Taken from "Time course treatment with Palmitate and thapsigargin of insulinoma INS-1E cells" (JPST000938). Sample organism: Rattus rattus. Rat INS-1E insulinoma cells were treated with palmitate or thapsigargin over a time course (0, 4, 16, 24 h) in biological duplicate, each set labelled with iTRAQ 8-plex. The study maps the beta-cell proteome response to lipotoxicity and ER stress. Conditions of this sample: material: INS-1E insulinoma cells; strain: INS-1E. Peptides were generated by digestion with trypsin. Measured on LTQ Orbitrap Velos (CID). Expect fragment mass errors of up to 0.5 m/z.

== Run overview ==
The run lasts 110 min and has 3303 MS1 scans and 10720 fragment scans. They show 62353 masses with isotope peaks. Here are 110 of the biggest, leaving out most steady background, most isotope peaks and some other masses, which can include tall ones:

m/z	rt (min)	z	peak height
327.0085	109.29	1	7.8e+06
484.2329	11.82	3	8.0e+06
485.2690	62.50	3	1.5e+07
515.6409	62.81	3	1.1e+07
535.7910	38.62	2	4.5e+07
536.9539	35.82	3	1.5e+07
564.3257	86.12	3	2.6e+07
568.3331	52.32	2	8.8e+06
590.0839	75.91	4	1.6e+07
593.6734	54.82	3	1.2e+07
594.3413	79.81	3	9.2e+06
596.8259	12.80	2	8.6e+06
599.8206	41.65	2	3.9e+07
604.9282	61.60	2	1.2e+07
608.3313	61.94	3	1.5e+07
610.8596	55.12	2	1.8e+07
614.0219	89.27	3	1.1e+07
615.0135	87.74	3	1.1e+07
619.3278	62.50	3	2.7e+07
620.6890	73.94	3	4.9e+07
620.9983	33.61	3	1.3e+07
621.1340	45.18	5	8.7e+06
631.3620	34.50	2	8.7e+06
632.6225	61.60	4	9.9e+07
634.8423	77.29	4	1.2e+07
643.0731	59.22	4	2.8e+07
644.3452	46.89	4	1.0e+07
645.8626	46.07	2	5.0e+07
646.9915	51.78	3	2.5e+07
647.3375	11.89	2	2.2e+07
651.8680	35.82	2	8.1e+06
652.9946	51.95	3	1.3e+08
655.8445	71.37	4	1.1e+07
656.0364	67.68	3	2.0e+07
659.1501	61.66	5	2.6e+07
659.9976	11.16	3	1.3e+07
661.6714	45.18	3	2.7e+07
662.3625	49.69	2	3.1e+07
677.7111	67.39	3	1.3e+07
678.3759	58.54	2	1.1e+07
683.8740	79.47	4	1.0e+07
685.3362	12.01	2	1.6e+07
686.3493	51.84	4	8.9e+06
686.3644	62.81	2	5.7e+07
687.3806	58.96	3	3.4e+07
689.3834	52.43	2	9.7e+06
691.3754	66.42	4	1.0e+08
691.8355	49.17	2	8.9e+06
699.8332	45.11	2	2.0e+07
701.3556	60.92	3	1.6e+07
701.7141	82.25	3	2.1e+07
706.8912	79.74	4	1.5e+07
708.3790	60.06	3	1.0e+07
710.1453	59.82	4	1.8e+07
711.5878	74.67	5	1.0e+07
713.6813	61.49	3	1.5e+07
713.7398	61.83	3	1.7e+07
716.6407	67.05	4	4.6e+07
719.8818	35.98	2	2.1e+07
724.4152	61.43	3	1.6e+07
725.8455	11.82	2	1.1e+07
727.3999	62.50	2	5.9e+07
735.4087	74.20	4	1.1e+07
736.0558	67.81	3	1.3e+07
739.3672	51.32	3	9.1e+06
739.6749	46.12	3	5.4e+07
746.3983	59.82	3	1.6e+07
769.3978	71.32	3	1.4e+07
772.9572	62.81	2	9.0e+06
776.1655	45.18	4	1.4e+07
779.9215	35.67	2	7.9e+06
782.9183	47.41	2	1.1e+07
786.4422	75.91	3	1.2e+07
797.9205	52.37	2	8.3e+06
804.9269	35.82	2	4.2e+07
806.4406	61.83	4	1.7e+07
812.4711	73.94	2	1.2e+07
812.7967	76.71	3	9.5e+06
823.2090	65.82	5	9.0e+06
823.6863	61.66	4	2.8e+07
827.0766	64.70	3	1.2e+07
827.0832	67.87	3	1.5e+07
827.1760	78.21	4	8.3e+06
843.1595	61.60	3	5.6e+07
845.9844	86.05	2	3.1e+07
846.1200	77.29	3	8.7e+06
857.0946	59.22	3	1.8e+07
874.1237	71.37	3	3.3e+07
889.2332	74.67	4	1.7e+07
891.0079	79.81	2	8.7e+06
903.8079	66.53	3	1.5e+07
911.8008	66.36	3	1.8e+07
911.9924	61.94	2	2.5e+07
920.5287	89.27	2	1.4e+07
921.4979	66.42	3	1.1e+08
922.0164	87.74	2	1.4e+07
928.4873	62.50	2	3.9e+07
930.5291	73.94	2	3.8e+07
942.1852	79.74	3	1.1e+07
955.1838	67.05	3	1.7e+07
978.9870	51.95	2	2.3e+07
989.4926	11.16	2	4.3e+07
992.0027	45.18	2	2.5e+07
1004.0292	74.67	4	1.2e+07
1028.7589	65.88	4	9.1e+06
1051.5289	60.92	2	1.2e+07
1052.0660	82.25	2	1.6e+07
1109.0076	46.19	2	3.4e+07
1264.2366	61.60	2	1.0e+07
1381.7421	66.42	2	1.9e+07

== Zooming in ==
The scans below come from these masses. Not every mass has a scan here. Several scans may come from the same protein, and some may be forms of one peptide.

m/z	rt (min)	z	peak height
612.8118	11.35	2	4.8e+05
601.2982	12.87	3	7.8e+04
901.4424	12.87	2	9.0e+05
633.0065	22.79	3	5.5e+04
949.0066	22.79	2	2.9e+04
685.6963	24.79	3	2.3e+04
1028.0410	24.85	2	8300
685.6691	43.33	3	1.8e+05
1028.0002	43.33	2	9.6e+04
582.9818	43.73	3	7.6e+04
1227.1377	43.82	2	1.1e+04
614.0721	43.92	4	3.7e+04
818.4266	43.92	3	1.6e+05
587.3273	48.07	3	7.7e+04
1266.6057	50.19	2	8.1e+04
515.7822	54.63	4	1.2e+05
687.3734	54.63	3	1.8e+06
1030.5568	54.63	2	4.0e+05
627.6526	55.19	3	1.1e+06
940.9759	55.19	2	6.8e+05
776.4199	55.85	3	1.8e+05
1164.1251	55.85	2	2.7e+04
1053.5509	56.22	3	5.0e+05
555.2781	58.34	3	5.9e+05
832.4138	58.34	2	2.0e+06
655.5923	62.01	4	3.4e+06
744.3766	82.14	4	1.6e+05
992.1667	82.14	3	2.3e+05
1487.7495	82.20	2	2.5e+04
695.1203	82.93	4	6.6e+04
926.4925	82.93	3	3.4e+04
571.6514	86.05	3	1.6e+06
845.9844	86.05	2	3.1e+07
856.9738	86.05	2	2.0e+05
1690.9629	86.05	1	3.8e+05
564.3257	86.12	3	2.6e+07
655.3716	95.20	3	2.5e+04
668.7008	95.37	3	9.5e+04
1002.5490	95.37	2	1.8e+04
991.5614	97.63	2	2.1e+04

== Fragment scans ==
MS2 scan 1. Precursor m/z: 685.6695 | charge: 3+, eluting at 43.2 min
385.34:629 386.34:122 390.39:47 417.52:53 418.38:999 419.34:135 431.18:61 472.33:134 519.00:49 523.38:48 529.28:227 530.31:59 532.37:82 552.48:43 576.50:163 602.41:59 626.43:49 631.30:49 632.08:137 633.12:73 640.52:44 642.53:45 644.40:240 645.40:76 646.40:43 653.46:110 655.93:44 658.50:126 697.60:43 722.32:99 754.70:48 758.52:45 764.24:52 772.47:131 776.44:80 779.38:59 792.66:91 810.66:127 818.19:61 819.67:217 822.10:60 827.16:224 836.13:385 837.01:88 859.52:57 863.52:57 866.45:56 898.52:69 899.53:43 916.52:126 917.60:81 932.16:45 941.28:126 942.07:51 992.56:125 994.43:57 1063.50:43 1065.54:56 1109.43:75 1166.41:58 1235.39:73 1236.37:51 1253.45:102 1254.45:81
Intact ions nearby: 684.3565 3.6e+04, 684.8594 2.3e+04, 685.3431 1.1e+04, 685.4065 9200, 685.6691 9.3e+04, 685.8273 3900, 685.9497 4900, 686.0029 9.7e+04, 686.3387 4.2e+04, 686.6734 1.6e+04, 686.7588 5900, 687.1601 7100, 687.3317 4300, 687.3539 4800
Potential peptides: {"(+304.21)-LPSSSSEM(+15.99)GSQDGSPLR": 0.99}
Protein: Glutathione hydrolase 7 (Ggt7, Q99MZ4, Rattus norvegicus)
Identified fragments:
385.34	y3
386.34	y3 13C
390.39	a1
418.38	b1
419.34	b1 13C
472.33	y4
529.28	y5
530.31	y5 13C
532.37	y10++
602.41	b3
626.43	y6-H2O
640.52	y12++
642.53	b10++
644.40	y6
645.40	y6 13C
758.52	b5-H2O
772.47	y7
776.44	b5
792.66	b13++
810.66	y16-H2O++
819.67	y16++
827.16	b14-H2O++
836.13	b14++
859.52	y8
863.52	b6
898.52	y9-H2O
899.53	y9-H2O 13C
916.52	y9
917.60	y9 13C
941.28	b16++
992.56	b7
1063.50	y10

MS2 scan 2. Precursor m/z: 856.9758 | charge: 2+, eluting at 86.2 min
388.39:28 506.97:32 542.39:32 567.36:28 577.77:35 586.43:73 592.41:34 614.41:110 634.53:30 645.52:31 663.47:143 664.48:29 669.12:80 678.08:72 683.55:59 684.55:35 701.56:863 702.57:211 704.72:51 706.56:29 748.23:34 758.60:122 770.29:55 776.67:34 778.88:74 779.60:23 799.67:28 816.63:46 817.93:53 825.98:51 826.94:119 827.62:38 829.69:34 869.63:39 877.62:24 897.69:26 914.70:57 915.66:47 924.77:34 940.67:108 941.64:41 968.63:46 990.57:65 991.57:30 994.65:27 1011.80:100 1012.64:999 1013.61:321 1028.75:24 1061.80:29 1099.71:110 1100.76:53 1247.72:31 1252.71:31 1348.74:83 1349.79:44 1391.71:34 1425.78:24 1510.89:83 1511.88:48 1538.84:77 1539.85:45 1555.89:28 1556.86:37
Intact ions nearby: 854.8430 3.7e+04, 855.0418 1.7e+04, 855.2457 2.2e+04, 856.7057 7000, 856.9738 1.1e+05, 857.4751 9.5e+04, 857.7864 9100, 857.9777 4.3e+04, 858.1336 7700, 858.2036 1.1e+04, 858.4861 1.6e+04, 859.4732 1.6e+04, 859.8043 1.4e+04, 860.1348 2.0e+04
Potential peptides: {"(+304.21)-TGEAIVDAALSALR plus a sodium ion in place of a proton (+21.982 Da), site not determined": 0.90}
Protein: Protein disulfide-isomerase A6 (Pdia6, Q63081, Rattus norvegicus)
Identified fragments:
542.39	y5-NH3
586.43	a3
614.41	b3
683.55	y7-H2O
701.56	y7
702.57	y7 13C
816.63	y8
869.63	a6
994.65	b7-H2O
1011.80	y10-NH3
1012.64	b7
1013.61	b7 13C
1028.75	y10
1099.71	y11
1100.76	y11 13C
1425.78	b12
1510.89	a13
1538.84	b13
1539.85	b13 13C

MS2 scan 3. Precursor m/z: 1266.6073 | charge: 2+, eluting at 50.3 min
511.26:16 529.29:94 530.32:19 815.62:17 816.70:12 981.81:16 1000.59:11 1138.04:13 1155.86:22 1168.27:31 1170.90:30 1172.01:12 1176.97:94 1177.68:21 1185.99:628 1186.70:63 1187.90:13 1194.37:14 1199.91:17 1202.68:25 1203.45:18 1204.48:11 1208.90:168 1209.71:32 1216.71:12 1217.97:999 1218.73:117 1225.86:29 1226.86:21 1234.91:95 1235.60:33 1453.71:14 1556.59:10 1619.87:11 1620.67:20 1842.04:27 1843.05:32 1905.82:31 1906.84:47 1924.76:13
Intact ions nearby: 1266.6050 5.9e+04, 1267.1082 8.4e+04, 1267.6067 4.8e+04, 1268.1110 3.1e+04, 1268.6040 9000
Potential peptides: {"(+304.21)-LQRLPS(+79.97)SSSEM(+15.99)GSQDGSPLR": 0.65, "(+304.21)-LQRLPSSS(+79.97)SEM(+15.99)GSQDGSPLR": 0.05, "(+304.21)-LQRLPSSSSEM(+15.99)GSQDGS(+79.97)PLR": 0.05, "(+304.21)-LQRLPSS(+79.97)SSEM(+15.99)GSQDGSPLR": 0.05, "anything else": 0.20}
Too few site-determining ions to place the modification firmly.
Protein: Glutathione hydrolase 7 (Ggt7, Q99MZ4, Rattus norvegicus), if the peptide is right
Identified fragments under the best match:
529.29	y5 or b2-NH3
815.62	b4
981.81	b6-H3PO4
1155.86	b8-H3PO4
1217.97	p-H3PO4++
1225.86	a8
1235.60	b8-H2O
1619.87	y16-H3PO4
1620.67	y15
1905.82	b15-H3PO4

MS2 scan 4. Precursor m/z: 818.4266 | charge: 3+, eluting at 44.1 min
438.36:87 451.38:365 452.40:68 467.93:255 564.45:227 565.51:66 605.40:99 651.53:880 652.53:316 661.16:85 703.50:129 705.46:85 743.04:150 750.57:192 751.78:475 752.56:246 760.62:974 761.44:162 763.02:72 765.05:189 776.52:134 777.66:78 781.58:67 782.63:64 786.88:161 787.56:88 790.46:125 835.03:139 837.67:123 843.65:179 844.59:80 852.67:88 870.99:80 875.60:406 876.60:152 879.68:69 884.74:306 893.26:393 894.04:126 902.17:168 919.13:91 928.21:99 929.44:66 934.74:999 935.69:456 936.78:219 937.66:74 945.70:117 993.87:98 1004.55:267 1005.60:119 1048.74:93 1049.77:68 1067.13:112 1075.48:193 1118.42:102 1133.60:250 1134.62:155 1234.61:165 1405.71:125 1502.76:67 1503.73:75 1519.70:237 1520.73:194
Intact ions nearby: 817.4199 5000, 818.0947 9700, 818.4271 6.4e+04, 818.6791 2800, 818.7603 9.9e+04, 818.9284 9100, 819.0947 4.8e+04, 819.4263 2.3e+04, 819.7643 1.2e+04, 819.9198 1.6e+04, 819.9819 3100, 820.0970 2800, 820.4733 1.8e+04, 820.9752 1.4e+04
Potential peptides: {"(+304.21)-GGGEGNVEETGNNPSVSLK(+304.21)": 0.99}
Protein: Transcriptional regulator ATRX (Atrx, A0A8I6GFB1, Rattus norvegicus)
Identified fragments:
451.38	y1
452.40	y1 13C
467.93	y6++
564.45	y2
565.51	y2 13C
605.40	b4
651.53	y3
652.53	y3 13C
661.16	y10++
703.50	b12++
750.57	y4
760.62	b13++
776.52	b6
777.66	b6 13C
837.67	y5
843.65	b15-H2O++
852.67	b15++
875.60	b7
876.60	b7 13C
893.26	b16-H2O++
902.17	b16++
934.74	y6
935.69	y6 13C
945.70	b17++
1004.55	b8
1005.60	b8 13C
1048.74	y7
1049.77	y7 13C
1133.60	b9
1134.62	b9 13C
1234.61	b10
1405.71	b12
1502.76	b13-NH3
1503.73	b13-NH3 13C
1519.70	b13
1520.73	b13 13C

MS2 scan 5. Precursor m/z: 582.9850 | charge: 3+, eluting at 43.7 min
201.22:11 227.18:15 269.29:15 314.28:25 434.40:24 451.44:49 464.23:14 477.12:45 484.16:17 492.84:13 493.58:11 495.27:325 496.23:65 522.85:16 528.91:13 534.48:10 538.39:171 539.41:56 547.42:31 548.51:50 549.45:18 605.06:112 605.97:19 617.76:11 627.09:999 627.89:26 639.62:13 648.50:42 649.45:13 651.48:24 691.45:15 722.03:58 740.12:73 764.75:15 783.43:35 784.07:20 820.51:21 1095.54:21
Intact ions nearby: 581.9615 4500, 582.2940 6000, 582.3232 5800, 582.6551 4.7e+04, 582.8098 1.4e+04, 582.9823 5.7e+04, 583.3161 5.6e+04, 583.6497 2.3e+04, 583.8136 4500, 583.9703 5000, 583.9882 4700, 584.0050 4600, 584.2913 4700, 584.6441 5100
Potential peptides: {"(+304.21)-HPIQASSATVEFR": 0.75, "(+304.21)-ELTGDM(+15.99)QLSK(+304.21) via the M+1 peak": 0.10, "anything else": 0.15}
Different peptides fit this precursor.
Protein: RCG24648, isoform CRA_a (rCG_24648, A6JC07, Rattus norvegicus), if the peptide is right
Identified fragments under the best match:
434.40	y3-NH3
451.44	y3
548.51	y10++
605.06	y11++
651.48	y5
1095.54	y10

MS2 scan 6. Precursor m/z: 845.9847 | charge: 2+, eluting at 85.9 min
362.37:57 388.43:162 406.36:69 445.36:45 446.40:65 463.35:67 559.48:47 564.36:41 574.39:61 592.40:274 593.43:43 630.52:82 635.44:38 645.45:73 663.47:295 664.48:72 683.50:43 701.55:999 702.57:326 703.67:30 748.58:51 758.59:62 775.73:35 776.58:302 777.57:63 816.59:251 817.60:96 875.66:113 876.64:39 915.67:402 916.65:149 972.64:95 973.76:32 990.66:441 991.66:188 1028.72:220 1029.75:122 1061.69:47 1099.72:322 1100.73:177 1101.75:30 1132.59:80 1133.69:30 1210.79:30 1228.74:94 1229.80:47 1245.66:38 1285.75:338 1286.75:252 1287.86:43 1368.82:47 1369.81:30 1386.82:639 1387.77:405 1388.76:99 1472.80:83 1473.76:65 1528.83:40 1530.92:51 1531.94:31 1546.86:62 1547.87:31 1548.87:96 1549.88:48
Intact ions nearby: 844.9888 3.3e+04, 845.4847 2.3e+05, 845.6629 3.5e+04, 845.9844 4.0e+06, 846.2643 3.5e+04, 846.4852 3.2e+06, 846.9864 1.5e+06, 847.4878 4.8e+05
Against scan 2, the neutral mass is about 21.98 Da lighter. Shared peaks include that scan's y7, y8, y10 and y11. Shifted by that mass: that scan's b3 to 592.40, b7 to 990.66.
Potential peptides: {"(+304.21)-TGEAIVDAALSALR": 0.99}
Protein: Protein disulfide-isomerase A6 (Pdia6, Q63081, Rattus norvegicus)
Identified fragments:
406.36	b1
445.36	b2-H2O
446.40	y4
463.35	b2
559.48	y5
564.36	a3
574.39	b3-H2O
592.40	b3
593.43	b3 13C
630.52	y6
635.44	a4
645.45	b4-H2O
663.47	b4
664.48	b4 13C
683.50	y7-H2O
701.55	y7
702.57	y7 13C
748.58	a5
758.59	b5-H2O
776.58	b5
777.57	b5 13C
816.59	y8
817.60	y8 13C
875.66	b6
876.64	b6 13C
915.67	y9
916.65	y9 13C
972.64	b7-H2O
973.76	b7-H2O 13C
990.66	b7
991.66	b7 13C
1028.72	y10
1029.75	y10 13C
1061.69	b8
1099.72	y11
1100.73	y11 13C
1132.59	b9
1133.69	b9 13C
1210.79	y12-H2O
1228.74	y12
1229.80	y12 13C
1245.66	b10
1285.75	y13
1286.75	y13 13C

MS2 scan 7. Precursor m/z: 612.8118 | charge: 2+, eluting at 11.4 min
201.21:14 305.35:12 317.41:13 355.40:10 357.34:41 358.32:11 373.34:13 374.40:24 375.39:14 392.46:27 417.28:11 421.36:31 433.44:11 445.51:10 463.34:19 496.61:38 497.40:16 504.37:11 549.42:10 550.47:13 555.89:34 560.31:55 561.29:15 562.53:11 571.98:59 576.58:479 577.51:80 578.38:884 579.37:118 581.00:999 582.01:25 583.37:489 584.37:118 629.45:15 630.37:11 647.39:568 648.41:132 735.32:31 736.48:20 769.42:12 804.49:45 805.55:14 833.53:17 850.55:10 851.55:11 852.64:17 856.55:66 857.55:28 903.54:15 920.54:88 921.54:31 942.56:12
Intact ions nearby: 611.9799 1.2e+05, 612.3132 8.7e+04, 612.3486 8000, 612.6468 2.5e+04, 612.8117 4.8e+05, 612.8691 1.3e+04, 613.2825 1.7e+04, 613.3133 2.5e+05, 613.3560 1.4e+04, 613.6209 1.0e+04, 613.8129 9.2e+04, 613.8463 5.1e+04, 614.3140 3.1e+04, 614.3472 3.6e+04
Potential peptides: {"(+304.21)-SADPEVM(+15.99)R": 0.99}
Protein: DNA excision repair protein ERCC-6-like (Ercc6l, D4A0G9, Rattus norvegicus)
Identified fragments:
392.46	b1
421.36	y3
560.31	b3-H2O
561.29	b3-H2O 13C
578.38	b3
579.37	b3 13C
647.39	y5
648.41	y5 13C
804.49	b5
805.55	b5 13C

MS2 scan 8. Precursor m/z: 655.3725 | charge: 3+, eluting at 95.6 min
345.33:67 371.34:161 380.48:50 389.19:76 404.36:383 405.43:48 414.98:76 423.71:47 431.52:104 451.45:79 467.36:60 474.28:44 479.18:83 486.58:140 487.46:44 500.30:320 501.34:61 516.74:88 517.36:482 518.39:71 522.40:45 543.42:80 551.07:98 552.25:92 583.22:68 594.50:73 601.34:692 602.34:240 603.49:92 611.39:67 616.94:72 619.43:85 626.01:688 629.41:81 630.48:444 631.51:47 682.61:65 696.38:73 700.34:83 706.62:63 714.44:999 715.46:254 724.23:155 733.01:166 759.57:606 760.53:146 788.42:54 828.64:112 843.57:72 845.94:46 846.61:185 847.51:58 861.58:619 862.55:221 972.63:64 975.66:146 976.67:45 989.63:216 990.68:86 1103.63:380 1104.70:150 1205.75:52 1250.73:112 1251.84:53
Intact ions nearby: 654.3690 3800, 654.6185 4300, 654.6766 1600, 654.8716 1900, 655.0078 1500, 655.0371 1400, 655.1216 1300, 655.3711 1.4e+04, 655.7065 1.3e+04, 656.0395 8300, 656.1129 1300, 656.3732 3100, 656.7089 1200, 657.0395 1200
Potential peptides: not identified

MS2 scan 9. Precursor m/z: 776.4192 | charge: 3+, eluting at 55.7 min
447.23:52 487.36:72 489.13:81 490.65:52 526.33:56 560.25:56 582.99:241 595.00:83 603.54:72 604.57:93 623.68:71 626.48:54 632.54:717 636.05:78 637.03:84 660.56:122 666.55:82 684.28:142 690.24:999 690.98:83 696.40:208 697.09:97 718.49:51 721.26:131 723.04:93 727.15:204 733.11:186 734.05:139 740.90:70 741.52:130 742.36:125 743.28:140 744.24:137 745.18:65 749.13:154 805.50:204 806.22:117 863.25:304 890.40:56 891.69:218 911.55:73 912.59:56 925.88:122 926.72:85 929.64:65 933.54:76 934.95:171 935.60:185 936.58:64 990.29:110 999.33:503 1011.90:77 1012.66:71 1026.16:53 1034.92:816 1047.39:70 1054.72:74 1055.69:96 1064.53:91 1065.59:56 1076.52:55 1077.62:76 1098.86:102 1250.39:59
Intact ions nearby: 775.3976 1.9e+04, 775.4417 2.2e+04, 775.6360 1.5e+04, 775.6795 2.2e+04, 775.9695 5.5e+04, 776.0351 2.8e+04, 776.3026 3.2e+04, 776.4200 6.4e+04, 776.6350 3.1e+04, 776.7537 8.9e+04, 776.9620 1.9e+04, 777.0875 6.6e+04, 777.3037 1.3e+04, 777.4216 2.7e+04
Potential peptides: {"(+304.21)-K(+304.21)ENALVQM(+15.99)ADGSQAQL": 0.99}
Protein: Polypyrimidine tract-binding protein 1 (Ptbp1, Q00438, Rattus norvegicus)
Identified fragments:
526.33	b4++
582.99	b5++
632.54	b6++
696.40	b7++
718.49	y7
805.50	b9++
863.25	b10++
891.69	b11++
934.95	b12++
999.33	b13++
1034.92	b14++
1064.53	y10
1065.59	y10 13C
1098.86	b15++

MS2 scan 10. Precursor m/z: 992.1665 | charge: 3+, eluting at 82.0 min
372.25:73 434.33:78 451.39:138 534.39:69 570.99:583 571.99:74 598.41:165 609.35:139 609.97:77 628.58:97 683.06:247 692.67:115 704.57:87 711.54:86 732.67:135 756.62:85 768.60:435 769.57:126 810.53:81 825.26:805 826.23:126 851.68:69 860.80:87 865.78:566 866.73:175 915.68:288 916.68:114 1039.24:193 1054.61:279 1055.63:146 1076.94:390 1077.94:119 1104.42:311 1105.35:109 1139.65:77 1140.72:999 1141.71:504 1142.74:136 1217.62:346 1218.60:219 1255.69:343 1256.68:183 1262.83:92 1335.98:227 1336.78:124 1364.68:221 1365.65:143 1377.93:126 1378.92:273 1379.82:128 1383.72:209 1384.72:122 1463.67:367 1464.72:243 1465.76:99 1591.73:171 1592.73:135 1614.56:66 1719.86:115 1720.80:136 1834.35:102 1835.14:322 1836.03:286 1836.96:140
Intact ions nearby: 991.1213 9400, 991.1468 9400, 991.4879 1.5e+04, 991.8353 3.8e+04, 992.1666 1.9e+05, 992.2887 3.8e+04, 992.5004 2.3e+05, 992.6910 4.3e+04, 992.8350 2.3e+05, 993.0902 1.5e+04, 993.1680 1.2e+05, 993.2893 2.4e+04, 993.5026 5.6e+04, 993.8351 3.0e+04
Potential peptides: {"(+304.21)-EW(+31.99)TGPFYFVQGADPQFGLM(+15.99)K(+304.21)": 0.85, "anything else": 0.15}
Protein: Serine/threonine-protein phosphatase CPPED1 (Cpped1, Q66H71, Rattus norvegicus)
Identified fragments:
434.33	b1
451.39	y1
570.99	y7++
598.41	y2
609.35	b7++
628.58	y8++
683.06	b8++
692.67	y10++
711.54	y3
756.62	y11++
768.60	y4
769.57	y4 13C
810.53	b4
825.26	b11++
851.68	b12-H2O++
860.80	b12++
915.68	y5
916.68	y5 13C
1054.61	b6
1055.63	b6 13C
1104.42	b16++
1140.72	y7
1141.71	y7 13C
1217.62	b7
1218.60	b7 13C
1255.69	y8
1256.68	y8 13C
1364.68	b8
1365.65	b8 13C
1383.72	y10
1384.72	y10 13C
1463.67	b9
1464.72	b9 13C
1591.73	b10
1592.73	b10 13C
1719.86	b12
1720.80	b12 13C
1835.14	b13
1836.03	b13 13C

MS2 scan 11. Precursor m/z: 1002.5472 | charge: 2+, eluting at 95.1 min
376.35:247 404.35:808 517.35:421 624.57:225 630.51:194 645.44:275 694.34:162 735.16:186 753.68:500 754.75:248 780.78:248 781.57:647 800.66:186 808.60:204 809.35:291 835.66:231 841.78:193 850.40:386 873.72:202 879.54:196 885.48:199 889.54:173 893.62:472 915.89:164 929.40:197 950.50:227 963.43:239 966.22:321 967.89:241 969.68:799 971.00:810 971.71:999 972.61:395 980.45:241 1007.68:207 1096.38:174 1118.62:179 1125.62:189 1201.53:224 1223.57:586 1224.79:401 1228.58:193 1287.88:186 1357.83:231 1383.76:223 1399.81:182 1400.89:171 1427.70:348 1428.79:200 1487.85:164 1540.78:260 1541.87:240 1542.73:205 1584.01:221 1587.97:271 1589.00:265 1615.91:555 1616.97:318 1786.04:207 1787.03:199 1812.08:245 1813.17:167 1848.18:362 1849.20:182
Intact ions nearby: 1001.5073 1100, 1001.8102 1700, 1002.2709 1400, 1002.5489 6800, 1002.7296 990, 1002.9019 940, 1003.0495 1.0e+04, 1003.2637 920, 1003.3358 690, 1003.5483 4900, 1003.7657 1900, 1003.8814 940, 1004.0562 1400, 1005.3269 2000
Potential peptides: {"(+304.21)-VLLESEQFLTELTR + a sodium ion in place of a proton (+21.982 Da) (site open)": 0.90}
Protein: Signal recognition particle 14 kDa protein (Srp14, A0A8I5Y6U5, Rattus norvegicus)
Identified fragments:
376.35	a1
404.35	b1
517.35	b2
630.51	b3
781.57	b4
879.54	y7
969.68	a6
1007.68	y8
1118.62	y9-H2O
1125.62	b7
1223.57	y10
1357.83	a9
1487.85	y12
1615.91	b11
1616.97	b11 13C
1812.08	b13-H2O
1813.17	b13-H2O 13C

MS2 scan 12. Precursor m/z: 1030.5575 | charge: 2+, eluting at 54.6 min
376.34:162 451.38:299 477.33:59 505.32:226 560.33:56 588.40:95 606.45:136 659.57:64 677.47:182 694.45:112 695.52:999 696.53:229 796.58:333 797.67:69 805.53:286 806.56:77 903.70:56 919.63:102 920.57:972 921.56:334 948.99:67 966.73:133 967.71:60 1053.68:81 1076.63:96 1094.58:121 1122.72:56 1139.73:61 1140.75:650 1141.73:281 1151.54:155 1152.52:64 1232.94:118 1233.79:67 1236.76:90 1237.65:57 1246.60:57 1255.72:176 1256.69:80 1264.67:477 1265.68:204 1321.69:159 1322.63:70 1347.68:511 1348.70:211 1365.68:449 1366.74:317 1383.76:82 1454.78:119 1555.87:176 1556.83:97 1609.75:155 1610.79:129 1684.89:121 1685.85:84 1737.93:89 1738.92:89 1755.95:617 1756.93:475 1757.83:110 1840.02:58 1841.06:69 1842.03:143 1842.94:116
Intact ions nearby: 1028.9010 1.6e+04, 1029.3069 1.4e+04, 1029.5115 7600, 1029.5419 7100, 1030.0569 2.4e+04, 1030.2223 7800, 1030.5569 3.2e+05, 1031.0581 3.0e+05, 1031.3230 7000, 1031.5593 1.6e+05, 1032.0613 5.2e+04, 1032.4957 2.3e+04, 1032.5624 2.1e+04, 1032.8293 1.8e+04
Potential peptides: {"(+304.21)-AETAQDSSGLTPFK(+304.21)": 0.99}
Protein: WASH complex subunit 2 (Washc2, Q80X08, Rattus norvegicus)
Identified fragments:
376.34	b1
451.38	y1
477.33	a2
505.32	b2
588.40	b3-H2O
606.45	b3
659.57	b4-H2O
677.47	b4
695.52	y3
696.53	y3 13C
796.58	y4
797.67	y4 13C
805.53	b5
806.56	b5 13C
920.57	b6
921.56	b6 13C
966.73	y6
967.71	y6 13C
1053.68	y7
1076.63	b8-H2O
1094.58	b8
1122.72	y8-H2O
1140.75	y8
1141.73	y8 13C
1151.54	b9
1152.52	b9 13C
1246.60	b10-H2O
1255.72	y9
1256.69	y9 13C
1264.67	b10
1265.68	b10 13C
1347.68	b11-H2O
1365.68	b11
1366.74	b11 13C
1383.76	y10
1454.78	y11
1555.87	y12
1556.83	y12 13C
1609.75	b13
1610.79	b13 13C
1684.89	y13
1685.85	y13 13C

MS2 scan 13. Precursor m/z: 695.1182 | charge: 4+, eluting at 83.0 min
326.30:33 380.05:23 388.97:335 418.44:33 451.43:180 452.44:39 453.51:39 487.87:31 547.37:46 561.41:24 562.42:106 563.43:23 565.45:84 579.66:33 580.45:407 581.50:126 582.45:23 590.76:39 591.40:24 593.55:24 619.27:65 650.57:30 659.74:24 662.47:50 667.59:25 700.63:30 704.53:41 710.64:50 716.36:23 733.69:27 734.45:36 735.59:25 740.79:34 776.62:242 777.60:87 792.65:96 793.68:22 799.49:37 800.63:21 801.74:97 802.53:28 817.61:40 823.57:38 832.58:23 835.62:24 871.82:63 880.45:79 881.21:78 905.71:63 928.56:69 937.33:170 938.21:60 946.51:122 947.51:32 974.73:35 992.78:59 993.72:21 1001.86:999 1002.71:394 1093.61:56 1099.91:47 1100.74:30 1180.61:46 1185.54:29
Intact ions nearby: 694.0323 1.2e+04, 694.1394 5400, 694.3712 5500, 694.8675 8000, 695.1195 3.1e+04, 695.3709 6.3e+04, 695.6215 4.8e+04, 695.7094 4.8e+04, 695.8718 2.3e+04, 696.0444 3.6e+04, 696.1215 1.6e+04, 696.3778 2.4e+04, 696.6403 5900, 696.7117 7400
Potential peptides: {"(+304.21)-FEELC(+57.02)SDLFRGTLEPVEK(+304.21)": 0.99}
Protein: Heat shock 70 kDa protein 1B (Hspa1b, P0DMW1, Rattus norvegicus)
Identified fragments:
388.97	y4++
451.43	y1
562.42	y2-H2O
580.45	y2
710.64	b3
776.62	y4
777.60	y4 13C
792.65	b10-H2O++
801.74	b10++
823.57	b4
905.71	y5
937.33	b13++
1001.86	b14++

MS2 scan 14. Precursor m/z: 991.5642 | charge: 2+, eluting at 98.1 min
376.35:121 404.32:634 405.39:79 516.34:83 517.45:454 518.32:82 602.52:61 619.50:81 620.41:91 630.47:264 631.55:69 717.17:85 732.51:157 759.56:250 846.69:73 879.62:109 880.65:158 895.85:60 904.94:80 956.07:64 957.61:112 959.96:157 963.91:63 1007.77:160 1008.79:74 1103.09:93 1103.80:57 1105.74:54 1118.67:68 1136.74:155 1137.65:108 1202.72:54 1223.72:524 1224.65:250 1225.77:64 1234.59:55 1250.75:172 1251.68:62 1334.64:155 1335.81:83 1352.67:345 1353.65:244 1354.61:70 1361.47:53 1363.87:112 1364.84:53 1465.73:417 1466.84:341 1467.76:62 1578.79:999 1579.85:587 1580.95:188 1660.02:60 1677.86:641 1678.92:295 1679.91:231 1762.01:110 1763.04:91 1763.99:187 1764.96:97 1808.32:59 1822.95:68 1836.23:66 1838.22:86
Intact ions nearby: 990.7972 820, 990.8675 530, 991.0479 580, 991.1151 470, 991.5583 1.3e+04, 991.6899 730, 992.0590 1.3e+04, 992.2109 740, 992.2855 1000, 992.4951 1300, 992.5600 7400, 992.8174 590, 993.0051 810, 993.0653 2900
Compared with scan 11, the neutral mass is about 21.97 Da lighter. The peaks in common include that scan's b1, b2, b3, y7, y8 and y10. Shifted by that mass: scan 11's b4 to 759.56, b7 to 1103.80, y12 to 1465.73.
Potential peptides: {"(+304.21)-VLLESEQFLTELTR": 0.90}
Protein: Signal recognition particle 14 kDa protein (Srp14, A0A8I5Y6U5, Rattus norvegicus)
Identified fragments:
376.35	a1
404.32	b1
405.39	b1 13C
517.45	b2
518.32	y4
602.52	a3
619.50	y5
630.47	b3
631.55	b3 13C
732.51	y6
759.56	b4
846.69	b5
879.62	y7
957.61	b6-H2O
1007.77	y8
1008.79	y8 13C
1103.80	b7
1118.67	y9-H2O
1136.74	y9
1137.65	y9 13C
1223.72	y10
1224.65	y10 13C
1250.75	b8
1251.68	b8 13C
1334.64	y11-H2O
1335.81	y11-H2O 13C
1352.67	y11
1353.65	y11 13C
1363.87	b9
1364.84	b9 13C
1465.73	y12
1466.84	y12 13C
1578.79	y13
1579.85	y13 13C

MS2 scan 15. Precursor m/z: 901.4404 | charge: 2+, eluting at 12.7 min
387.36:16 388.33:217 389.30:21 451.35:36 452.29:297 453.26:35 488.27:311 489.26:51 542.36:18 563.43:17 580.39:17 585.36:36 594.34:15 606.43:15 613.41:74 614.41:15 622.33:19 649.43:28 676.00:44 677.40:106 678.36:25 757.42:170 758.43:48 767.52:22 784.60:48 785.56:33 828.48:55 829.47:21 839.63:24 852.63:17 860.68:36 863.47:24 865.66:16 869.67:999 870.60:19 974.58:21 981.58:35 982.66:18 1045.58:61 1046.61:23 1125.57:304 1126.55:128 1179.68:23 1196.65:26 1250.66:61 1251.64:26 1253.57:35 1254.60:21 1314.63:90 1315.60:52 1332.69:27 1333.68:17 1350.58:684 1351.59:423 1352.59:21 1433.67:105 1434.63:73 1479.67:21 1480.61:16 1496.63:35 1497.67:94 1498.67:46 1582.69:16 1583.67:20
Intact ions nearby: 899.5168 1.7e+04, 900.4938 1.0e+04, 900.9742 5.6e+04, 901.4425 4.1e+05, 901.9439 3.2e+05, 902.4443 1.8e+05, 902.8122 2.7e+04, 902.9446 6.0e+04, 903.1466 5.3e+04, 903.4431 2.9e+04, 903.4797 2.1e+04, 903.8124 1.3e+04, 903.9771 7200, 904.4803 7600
Potential peptides: {"(+304.21)-M(+15.99)PGAPEAAPGDGAGAGR": 0.90}
Protein: a variant or close relative of Rho-associated protein kinase 2 (Rock2, Q62868, Rattus norvegicus)
Identified fragments:
452.29	b1
453.26	b1 13C
488.27	y6
489.26	y6 13C
585.36	y7-H2O
649.43	a4
676.00	y16++
677.40	b4
678.36	b4 13C
757.42	y9
758.43	y9 13C
828.48	y10
829.47	y10 13C
974.58	b7
1045.58	b8
1046.61	b8 13C
1125.57	y13
1126.55	y13 13C
1196.65	y14
1253.57	y15
1254.60	y15 13C
1314.63	b11
1315.60	b11 13C
1332.69	y16-H2O
1350.58	y16
1351.59	y16 13C

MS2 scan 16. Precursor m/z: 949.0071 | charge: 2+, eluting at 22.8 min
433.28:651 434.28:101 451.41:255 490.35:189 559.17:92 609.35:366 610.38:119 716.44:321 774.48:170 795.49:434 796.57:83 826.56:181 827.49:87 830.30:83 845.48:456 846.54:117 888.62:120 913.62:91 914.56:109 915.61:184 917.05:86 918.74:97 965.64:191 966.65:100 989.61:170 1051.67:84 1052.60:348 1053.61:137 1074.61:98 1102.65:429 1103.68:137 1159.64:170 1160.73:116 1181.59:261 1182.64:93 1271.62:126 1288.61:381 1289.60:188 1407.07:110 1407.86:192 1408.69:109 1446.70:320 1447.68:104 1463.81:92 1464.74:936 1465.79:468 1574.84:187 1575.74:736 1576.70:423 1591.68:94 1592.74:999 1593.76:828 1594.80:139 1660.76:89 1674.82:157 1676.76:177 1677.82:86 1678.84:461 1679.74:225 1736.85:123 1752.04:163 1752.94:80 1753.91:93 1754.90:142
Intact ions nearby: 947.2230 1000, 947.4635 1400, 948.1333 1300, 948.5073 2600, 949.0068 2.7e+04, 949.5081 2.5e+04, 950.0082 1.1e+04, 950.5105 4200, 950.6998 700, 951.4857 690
Potential peptides: {"(+304.21)-QGPEESGLGEGTK(+304.21)": 0.99}
Protein: a variant or close relative of Unconventional myosin-XVIIIa (Myo18a, D3ZFD0, Rattus norvegicus)
Identified fragments:
433.28	b1
434.28	b1 13C
451.41	y1
490.35	b2
609.35	y3
610.38	y3 13C
716.44	b4
795.49	y5
796.57	y5 13C
845.48	b5
846.54	b5 13C
914.56	b6-H2O
965.64	y7
966.65	y7 13C
989.61	b7
1052.60	y8
1053.61	y8 13C
1074.61	a8
1102.65	b8
1103.68	b8 13C
1159.64	b9
1160.73	b9 13C
1181.59	y9
1182.64	y9 13C
1271.62	b10-NH3
1288.61	b10
1289.60	b10 13C
1407.86	y11
1408.69	y11 13C
1446.70	b12
1447.68	b12 13C
1464.74	y12
1465.79	y12 13C

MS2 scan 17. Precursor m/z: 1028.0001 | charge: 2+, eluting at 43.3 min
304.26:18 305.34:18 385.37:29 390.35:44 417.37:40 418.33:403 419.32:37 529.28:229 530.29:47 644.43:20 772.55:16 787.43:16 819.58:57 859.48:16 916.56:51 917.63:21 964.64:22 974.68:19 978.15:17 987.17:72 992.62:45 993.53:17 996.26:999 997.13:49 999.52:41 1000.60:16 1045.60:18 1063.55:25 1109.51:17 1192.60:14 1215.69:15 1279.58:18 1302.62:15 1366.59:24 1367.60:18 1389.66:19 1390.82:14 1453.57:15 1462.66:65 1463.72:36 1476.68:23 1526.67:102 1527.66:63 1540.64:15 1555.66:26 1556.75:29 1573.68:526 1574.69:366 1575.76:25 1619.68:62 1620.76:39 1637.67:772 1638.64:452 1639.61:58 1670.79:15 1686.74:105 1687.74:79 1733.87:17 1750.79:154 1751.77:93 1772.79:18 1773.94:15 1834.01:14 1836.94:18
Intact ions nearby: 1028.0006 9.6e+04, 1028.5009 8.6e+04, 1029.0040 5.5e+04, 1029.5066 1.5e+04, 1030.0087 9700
The same neutral mass as scan 1, in a different charge state and at about the same time. Shared peaks include scan 1's b1, b7, y3, y5, y9, y10 and y16++.
Potential peptides: {"(+304.21)-LPSSSSEM(+15.99)GSQDGSPLR": 0.99}
Protein: Glutathione hydrolase 7 (Ggt7, Q99MZ4, Rattus norvegicus)
Identified fragments:
385.37	y3
390.35	a1
418.33	b1
419.32	b1 13C
529.28	y5
530.29	y5 13C
819.58	y16++
916.56	y9
917.63	y9 13C
964.64	a7
992.62	b7
993.53	b7 13C
1063.55	y10
1366.59	y13
1367.60	y13 13C
1526.67	b12
1527.66	b12 13C
1555.66	a13
1619.68	y16-H2O
1637.67	y16
1638.64	y16 13C
1670.79	b14
1750.79	b15-NH3
1751.77	b15-NH3 13C

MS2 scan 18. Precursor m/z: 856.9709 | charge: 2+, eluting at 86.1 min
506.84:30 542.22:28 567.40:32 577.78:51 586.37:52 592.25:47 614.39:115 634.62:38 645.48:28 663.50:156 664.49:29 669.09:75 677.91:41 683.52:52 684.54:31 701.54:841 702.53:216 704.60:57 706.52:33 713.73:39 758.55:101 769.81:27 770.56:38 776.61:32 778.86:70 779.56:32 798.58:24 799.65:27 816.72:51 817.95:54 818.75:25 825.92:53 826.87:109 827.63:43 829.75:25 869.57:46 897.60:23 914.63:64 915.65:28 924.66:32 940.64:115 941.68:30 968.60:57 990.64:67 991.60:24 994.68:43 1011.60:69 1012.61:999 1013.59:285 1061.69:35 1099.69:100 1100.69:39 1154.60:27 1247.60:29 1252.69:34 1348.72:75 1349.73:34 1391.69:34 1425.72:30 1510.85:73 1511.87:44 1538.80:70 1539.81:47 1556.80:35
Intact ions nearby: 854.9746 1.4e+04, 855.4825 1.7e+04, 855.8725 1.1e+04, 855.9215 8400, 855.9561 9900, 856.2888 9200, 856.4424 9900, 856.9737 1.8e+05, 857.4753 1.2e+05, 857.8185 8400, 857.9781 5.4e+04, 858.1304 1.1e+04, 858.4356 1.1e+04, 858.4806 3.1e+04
The same precursor as scan 2 and at about the same time. Shared peaks include that scan's b3, b7, y7 and y11.
Potential peptides: {"(+304.21)-TGEAIVDAALSALR + a sodium ion in place of a proton (+21.982 Da) (site open)": 0.90}
Protein: Protein disulfide-isomerase A6 (Pdia6, Q63081, Rattus norvegicus)
Identified fragments:
586.37	a3
614.39	b3
683.52	y7-H2O
701.54	y7
702.53	y7 13C
770.56	a5
869.57	a6
994.68	b7-H2O
1011.60	y10-NH3
1012.61	b7
1013.59	b7 13C
1099.69	y11
1100.69	y11 13C
1154.60	b9

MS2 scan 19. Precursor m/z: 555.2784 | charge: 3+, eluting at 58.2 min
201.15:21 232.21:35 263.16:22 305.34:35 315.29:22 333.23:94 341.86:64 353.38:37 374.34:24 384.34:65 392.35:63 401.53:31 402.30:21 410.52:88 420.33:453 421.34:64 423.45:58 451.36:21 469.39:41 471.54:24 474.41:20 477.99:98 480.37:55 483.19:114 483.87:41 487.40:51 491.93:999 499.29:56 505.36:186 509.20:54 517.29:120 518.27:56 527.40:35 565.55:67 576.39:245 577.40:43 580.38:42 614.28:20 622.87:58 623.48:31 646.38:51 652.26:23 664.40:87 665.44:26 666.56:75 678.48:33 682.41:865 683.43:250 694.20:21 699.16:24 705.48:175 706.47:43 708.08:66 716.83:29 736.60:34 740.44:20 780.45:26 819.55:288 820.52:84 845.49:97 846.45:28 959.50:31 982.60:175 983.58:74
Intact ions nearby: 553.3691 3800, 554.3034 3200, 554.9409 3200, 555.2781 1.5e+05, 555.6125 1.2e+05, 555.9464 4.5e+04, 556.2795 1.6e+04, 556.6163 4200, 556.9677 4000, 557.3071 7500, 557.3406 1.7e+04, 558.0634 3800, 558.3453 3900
Potential peptides: {"(+304.21)-SLAENYFDSTGR": 0.99}
Protein: Glutathione S-transferase LANCL1 (Lancl1, Q9QX69, Rattus norvegicus)
Identified fragments:
232.21	y2
315.29	y3-H2O
333.23	y3
341.86	y6++
392.35	b1
410.52	b5++
420.33	y4
421.34	y4 13C
423.45	y7++
480.37	y8++
487.40	b2-H2O
491.93	b6++
505.36	b2
517.29	y5-H2O
576.39	b3
577.40	b3 13C
580.38	y10++
622.87	b8++
664.40	y6-H2O
665.44	y6-H2O 13C
682.41	y6
683.43	y6 13C
705.48	b4
706.47	b4 13C
819.55	b5
820.52	b5 13C
845.49	y7
846.45	y7 13C
959.50	y8
982.60	b6
983.58	b6 13C

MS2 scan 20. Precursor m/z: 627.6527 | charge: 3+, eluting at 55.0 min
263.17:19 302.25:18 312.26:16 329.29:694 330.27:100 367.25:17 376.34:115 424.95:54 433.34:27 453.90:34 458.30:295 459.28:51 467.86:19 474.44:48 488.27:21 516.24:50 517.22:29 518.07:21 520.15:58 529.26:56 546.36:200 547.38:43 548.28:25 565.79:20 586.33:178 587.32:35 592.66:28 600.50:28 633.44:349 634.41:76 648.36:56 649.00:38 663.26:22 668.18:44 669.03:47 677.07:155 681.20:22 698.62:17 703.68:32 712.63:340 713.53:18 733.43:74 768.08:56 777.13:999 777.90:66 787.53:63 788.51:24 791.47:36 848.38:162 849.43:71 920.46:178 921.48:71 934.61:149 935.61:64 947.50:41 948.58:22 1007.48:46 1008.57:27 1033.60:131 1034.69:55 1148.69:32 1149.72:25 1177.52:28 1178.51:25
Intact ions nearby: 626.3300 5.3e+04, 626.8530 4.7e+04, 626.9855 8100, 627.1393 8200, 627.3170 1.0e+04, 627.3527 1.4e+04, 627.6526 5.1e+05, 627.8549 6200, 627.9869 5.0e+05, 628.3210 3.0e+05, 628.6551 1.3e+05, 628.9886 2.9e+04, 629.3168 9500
Potential peptides: {"(+304.21)-AGLSPGFVDM(+15.99)GAEPGR": 0.99}
Protein: 1-acylglycerol-3-phosphate O-acyltransferase 7 (Lysophosphatidic acid acyltransferase, eta) (Predicted) (Lpcat4, A6HP43, Rattus norvegicus)
Identified fragments:
329.29	y3
376.34	b1
424.95	y8++
433.34	b2
458.30	y4
459.28	y4 13C
474.44	y9++
529.26	y5
546.36	b3
547.38	b3 13C
586.33	y6
587.32	y6 13C
633.44	b4
634.41	b4 13C
648.36	b10++
677.07	b11++
712.63	b12++
733.43	y7
777.13	b13++
787.53	b6
788.51	b6 13C
848.38	y8
849.43	y8 13C
934.61	b7
935.61	b7 13C
947.50	y9
948.58	y9 13C
1033.60	b8
1034.69	b8 13C
1148.69	b9
1149.72	b9 13C

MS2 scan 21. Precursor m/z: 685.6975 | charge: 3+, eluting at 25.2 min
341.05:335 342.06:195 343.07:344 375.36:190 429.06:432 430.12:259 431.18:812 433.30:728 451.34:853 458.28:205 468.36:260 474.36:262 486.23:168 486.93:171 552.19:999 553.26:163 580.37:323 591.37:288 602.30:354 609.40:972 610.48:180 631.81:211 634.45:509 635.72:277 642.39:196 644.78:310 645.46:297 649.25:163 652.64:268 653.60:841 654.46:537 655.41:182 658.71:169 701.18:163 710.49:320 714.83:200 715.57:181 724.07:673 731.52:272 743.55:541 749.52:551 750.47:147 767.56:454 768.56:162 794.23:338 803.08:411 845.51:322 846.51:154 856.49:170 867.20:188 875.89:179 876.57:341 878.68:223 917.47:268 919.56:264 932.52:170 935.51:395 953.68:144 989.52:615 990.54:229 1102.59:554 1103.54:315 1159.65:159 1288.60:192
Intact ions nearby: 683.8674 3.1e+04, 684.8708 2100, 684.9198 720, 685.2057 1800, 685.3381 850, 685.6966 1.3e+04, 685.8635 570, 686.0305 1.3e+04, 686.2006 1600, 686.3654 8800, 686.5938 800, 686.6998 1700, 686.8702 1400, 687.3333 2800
Potential peptides: {"(+304.21)-QGPEESGLGEGTGTK(+304.21)": 0.99}
Protein: Unconventional myosin-XVIIIa (Myo18a, D3ZFD0, Rattus norvegicus)
Identified fragments:
433.30	b1
451.34	y1
468.36	y7-H2O++
486.23	b7-H2O++
552.19	b8++
580.37	b9++
591.37	y3-H2O
609.40	y3
610.48	y3 13C
644.78	b10++
710.49	y4
714.83	b12-H2O++
724.07	b12++
743.55	b13-H2O++
767.56	y5
768.56	y5 13C
803.08	b14++
845.51	b5
846.51	b5 13C
932.52	b6
953.68	y7
989.52	b7
990.54	b7 13C
1102.59	b8
1103.54	b8 13C
1159.65	b9
1288.60	b10

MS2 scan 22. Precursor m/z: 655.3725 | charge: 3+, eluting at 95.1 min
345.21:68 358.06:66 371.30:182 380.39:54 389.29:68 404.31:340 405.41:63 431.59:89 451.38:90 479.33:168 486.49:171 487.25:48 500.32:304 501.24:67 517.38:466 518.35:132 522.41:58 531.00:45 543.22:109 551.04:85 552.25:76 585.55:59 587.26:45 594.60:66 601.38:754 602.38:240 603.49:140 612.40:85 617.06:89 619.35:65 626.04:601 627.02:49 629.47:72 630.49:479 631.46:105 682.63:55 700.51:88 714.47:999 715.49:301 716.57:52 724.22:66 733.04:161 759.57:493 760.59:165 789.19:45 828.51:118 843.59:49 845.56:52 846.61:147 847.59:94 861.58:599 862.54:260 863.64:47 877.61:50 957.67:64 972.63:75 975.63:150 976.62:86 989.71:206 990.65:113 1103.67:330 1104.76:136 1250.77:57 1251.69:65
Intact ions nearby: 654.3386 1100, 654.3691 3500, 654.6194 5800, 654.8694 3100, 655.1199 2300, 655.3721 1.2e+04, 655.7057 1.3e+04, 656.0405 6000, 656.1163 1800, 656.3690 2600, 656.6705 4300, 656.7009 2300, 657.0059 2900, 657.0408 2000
Potential peptides: no peptide assigned

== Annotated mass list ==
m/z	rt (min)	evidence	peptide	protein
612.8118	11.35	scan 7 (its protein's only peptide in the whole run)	(+304.21)-SADPEVM(+15.99)R	Ercc6l (rests on one peptide)
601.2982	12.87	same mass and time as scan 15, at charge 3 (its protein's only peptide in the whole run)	(+304.21)-M(+15.99)PGAPEAAPGDGAGAGR	a variant or close relative of Rock2 (rests on one peptide)
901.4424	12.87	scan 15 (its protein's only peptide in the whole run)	(+304.21)-M(+15.99)PGAPEAAPGDGAGAGR	a variant or close relative of Rock2 (rests on one peptide)
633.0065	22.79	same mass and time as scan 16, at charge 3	(+304.21)-QGPEESGLGEGTK(+304.21)	a variant or close relative of Myo18a
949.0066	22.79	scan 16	(+304.21)-QGPEESGLGEGTK(+304.21)	a variant or close relative of Myo18a
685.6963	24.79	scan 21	(+304.21)-QGPEESGLGEGTGTK(+304.21)	Myo18a
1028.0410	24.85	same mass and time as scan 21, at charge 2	(+304.21)-QGPEESGLGEGTGTK(+304.21)	Myo18a
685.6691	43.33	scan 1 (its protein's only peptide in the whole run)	(+304.21)-LPSSSSEM(+15.99)GSQDGSPLR	Ggt7 (rests on one peptide)
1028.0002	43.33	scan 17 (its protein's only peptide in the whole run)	(+304.21)-LPSSSSEM(+15.99)GSQDGSPLR	Ggt7 (rests on one peptide)
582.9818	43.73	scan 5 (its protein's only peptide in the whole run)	(+304.21)-HPIQASSATVEFR (uncertain)	RCG24648, isoform CRA_a (A6JC07), if the peptide is right (rests on one peptide)
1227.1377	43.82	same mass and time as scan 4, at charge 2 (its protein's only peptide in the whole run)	(+304.21)-GGGEGNVEETGNNPSVSLK(+304.21)	Atrx (rests on one peptide)
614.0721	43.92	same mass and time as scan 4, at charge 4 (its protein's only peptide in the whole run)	(+304.21)-GGGEGNVEETGNNPSVSLK(+304.21)	Atrx (rests on one peptide)
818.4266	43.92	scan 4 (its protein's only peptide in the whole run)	(+304.21)-GGGEGNVEETGNNPSVSLK(+304.21)	Atrx (rests on one peptide)
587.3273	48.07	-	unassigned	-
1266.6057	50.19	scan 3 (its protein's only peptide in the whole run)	(+304.21)-LQRLPS(+79.97)SSSEM(+15.99)GSQDGSPLR (uncertain)	Ggt7, if the peptide is right (rests on one peptide)
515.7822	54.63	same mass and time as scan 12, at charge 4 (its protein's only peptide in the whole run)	(+304.21)-AETAQDSSGLTPFK(+304.21)	Washc2 (rests on one peptide)
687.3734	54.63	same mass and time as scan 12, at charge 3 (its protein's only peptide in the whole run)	(+304.21)-AETAQDSSGLTPFK(+304.21)	Washc2 (rests on one peptide)
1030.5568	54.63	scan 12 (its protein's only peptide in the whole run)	(+304.21)-AETAQDSSGLTPFK(+304.21)	Washc2 (rests on one peptide)
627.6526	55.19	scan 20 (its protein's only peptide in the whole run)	(+304.21)-AGLSPGFVDM(+15.99)GAEPGR	Lpcat4 (rests on one peptide)
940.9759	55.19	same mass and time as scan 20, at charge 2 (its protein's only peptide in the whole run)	(+304.21)-AGLSPGFVDM(+15.99)GAEPGR	Lpcat4 (rests on one peptide)
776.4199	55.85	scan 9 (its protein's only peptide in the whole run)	(+304.21)-K(+304.21)ENALVQM(+15.99)ADGSQAQL	Ptbp1 (rests on one peptide)
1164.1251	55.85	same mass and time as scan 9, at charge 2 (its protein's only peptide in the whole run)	(+304.21)-K(+304.21)ENALVQM(+15.99)ADGSQAQL	Ptbp1 (rests on one peptide)
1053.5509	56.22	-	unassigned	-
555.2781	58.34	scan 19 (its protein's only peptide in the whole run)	(+304.21)-SLAENYFDSTGR	Lancl1 (rests on one peptide)
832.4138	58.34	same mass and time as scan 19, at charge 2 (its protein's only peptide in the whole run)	(+304.21)-SLAENYFDSTGR	Lancl1 (rests on one peptide)
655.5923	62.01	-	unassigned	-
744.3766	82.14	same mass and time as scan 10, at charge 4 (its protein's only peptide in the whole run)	(+304.21)-EW(+31.99)TGPFYFVQGADPQFGLM(+15.99)K(+304.21)	Cpped1 (rests on one peptide)
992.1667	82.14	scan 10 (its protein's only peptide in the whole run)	(+304.21)-EW(+31.99)TGPFYFVQGADPQFGLM(+15.99)K(+304.21)	Cpped1 (rests on one peptide)
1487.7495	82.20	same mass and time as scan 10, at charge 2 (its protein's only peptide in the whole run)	(+304.21)-EW(+31.99)TGPFYFVQGADPQFGLM(+15.99)K(+304.21)	Cpped1 (rests on one peptide)
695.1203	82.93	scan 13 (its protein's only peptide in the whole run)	(+304.21)-FEELC(+57.02)SDLFRGTLEPVEK(+304.21)	Hspa1b (rests on one peptide)
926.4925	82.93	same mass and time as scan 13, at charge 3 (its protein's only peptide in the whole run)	(+304.21)-FEELC(+57.02)SDLFRGTLEPVEK(+304.21)	Hspa1b (rests on one peptide)
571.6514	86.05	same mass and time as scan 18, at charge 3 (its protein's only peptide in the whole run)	(+304.21)-TGEAIVDAALSALR and a sodium ion in place of a proton (+21.982 Da), position not fixed by the fragments	Pdia6 (rests on one peptide)
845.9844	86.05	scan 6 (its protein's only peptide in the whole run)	(+304.21)-TGEAIVDAALSALR	Pdia6 (rests on one peptide)
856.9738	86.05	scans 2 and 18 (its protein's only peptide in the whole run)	(+304.21)-TGEAIVDAALSALR with a sodium ion in place of a proton (+21.982 Da); the site is not settled	Pdia6 (rests on one peptide)
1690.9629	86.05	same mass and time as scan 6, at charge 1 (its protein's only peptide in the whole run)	(+304.21)-TGEAIVDAALSALR	Pdia6 (rests on one peptide)
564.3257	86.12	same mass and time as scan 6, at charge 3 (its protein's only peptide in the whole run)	(+304.21)-TGEAIVDAALSALR	Pdia6 (rests on one peptide)
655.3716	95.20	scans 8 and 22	unassigned	-
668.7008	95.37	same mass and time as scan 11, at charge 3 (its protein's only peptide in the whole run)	(+304.21)-VLLESEQFLTELTR and a sodium ion in place of a proton (+21.982 Da), position not fixed by the fragments	Srp14 (rests on one peptide)
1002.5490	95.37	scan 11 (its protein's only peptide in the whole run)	(+304.21)-VLLESEQFLTELTR with a sodium ion in place of a proton (+21.982 Da); the site is not settled	Srp14 (rests on one peptide)
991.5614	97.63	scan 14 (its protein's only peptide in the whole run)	(+304.21)-VLLESEQFLTELTR	Srp14 (rests on one peptide)

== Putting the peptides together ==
- Scans 16 and 21: 2 peptides of Unconventional myosin-XVIIIa (Myo18a, D3ZFD0, Rattus norvegicus) or of its close relatives.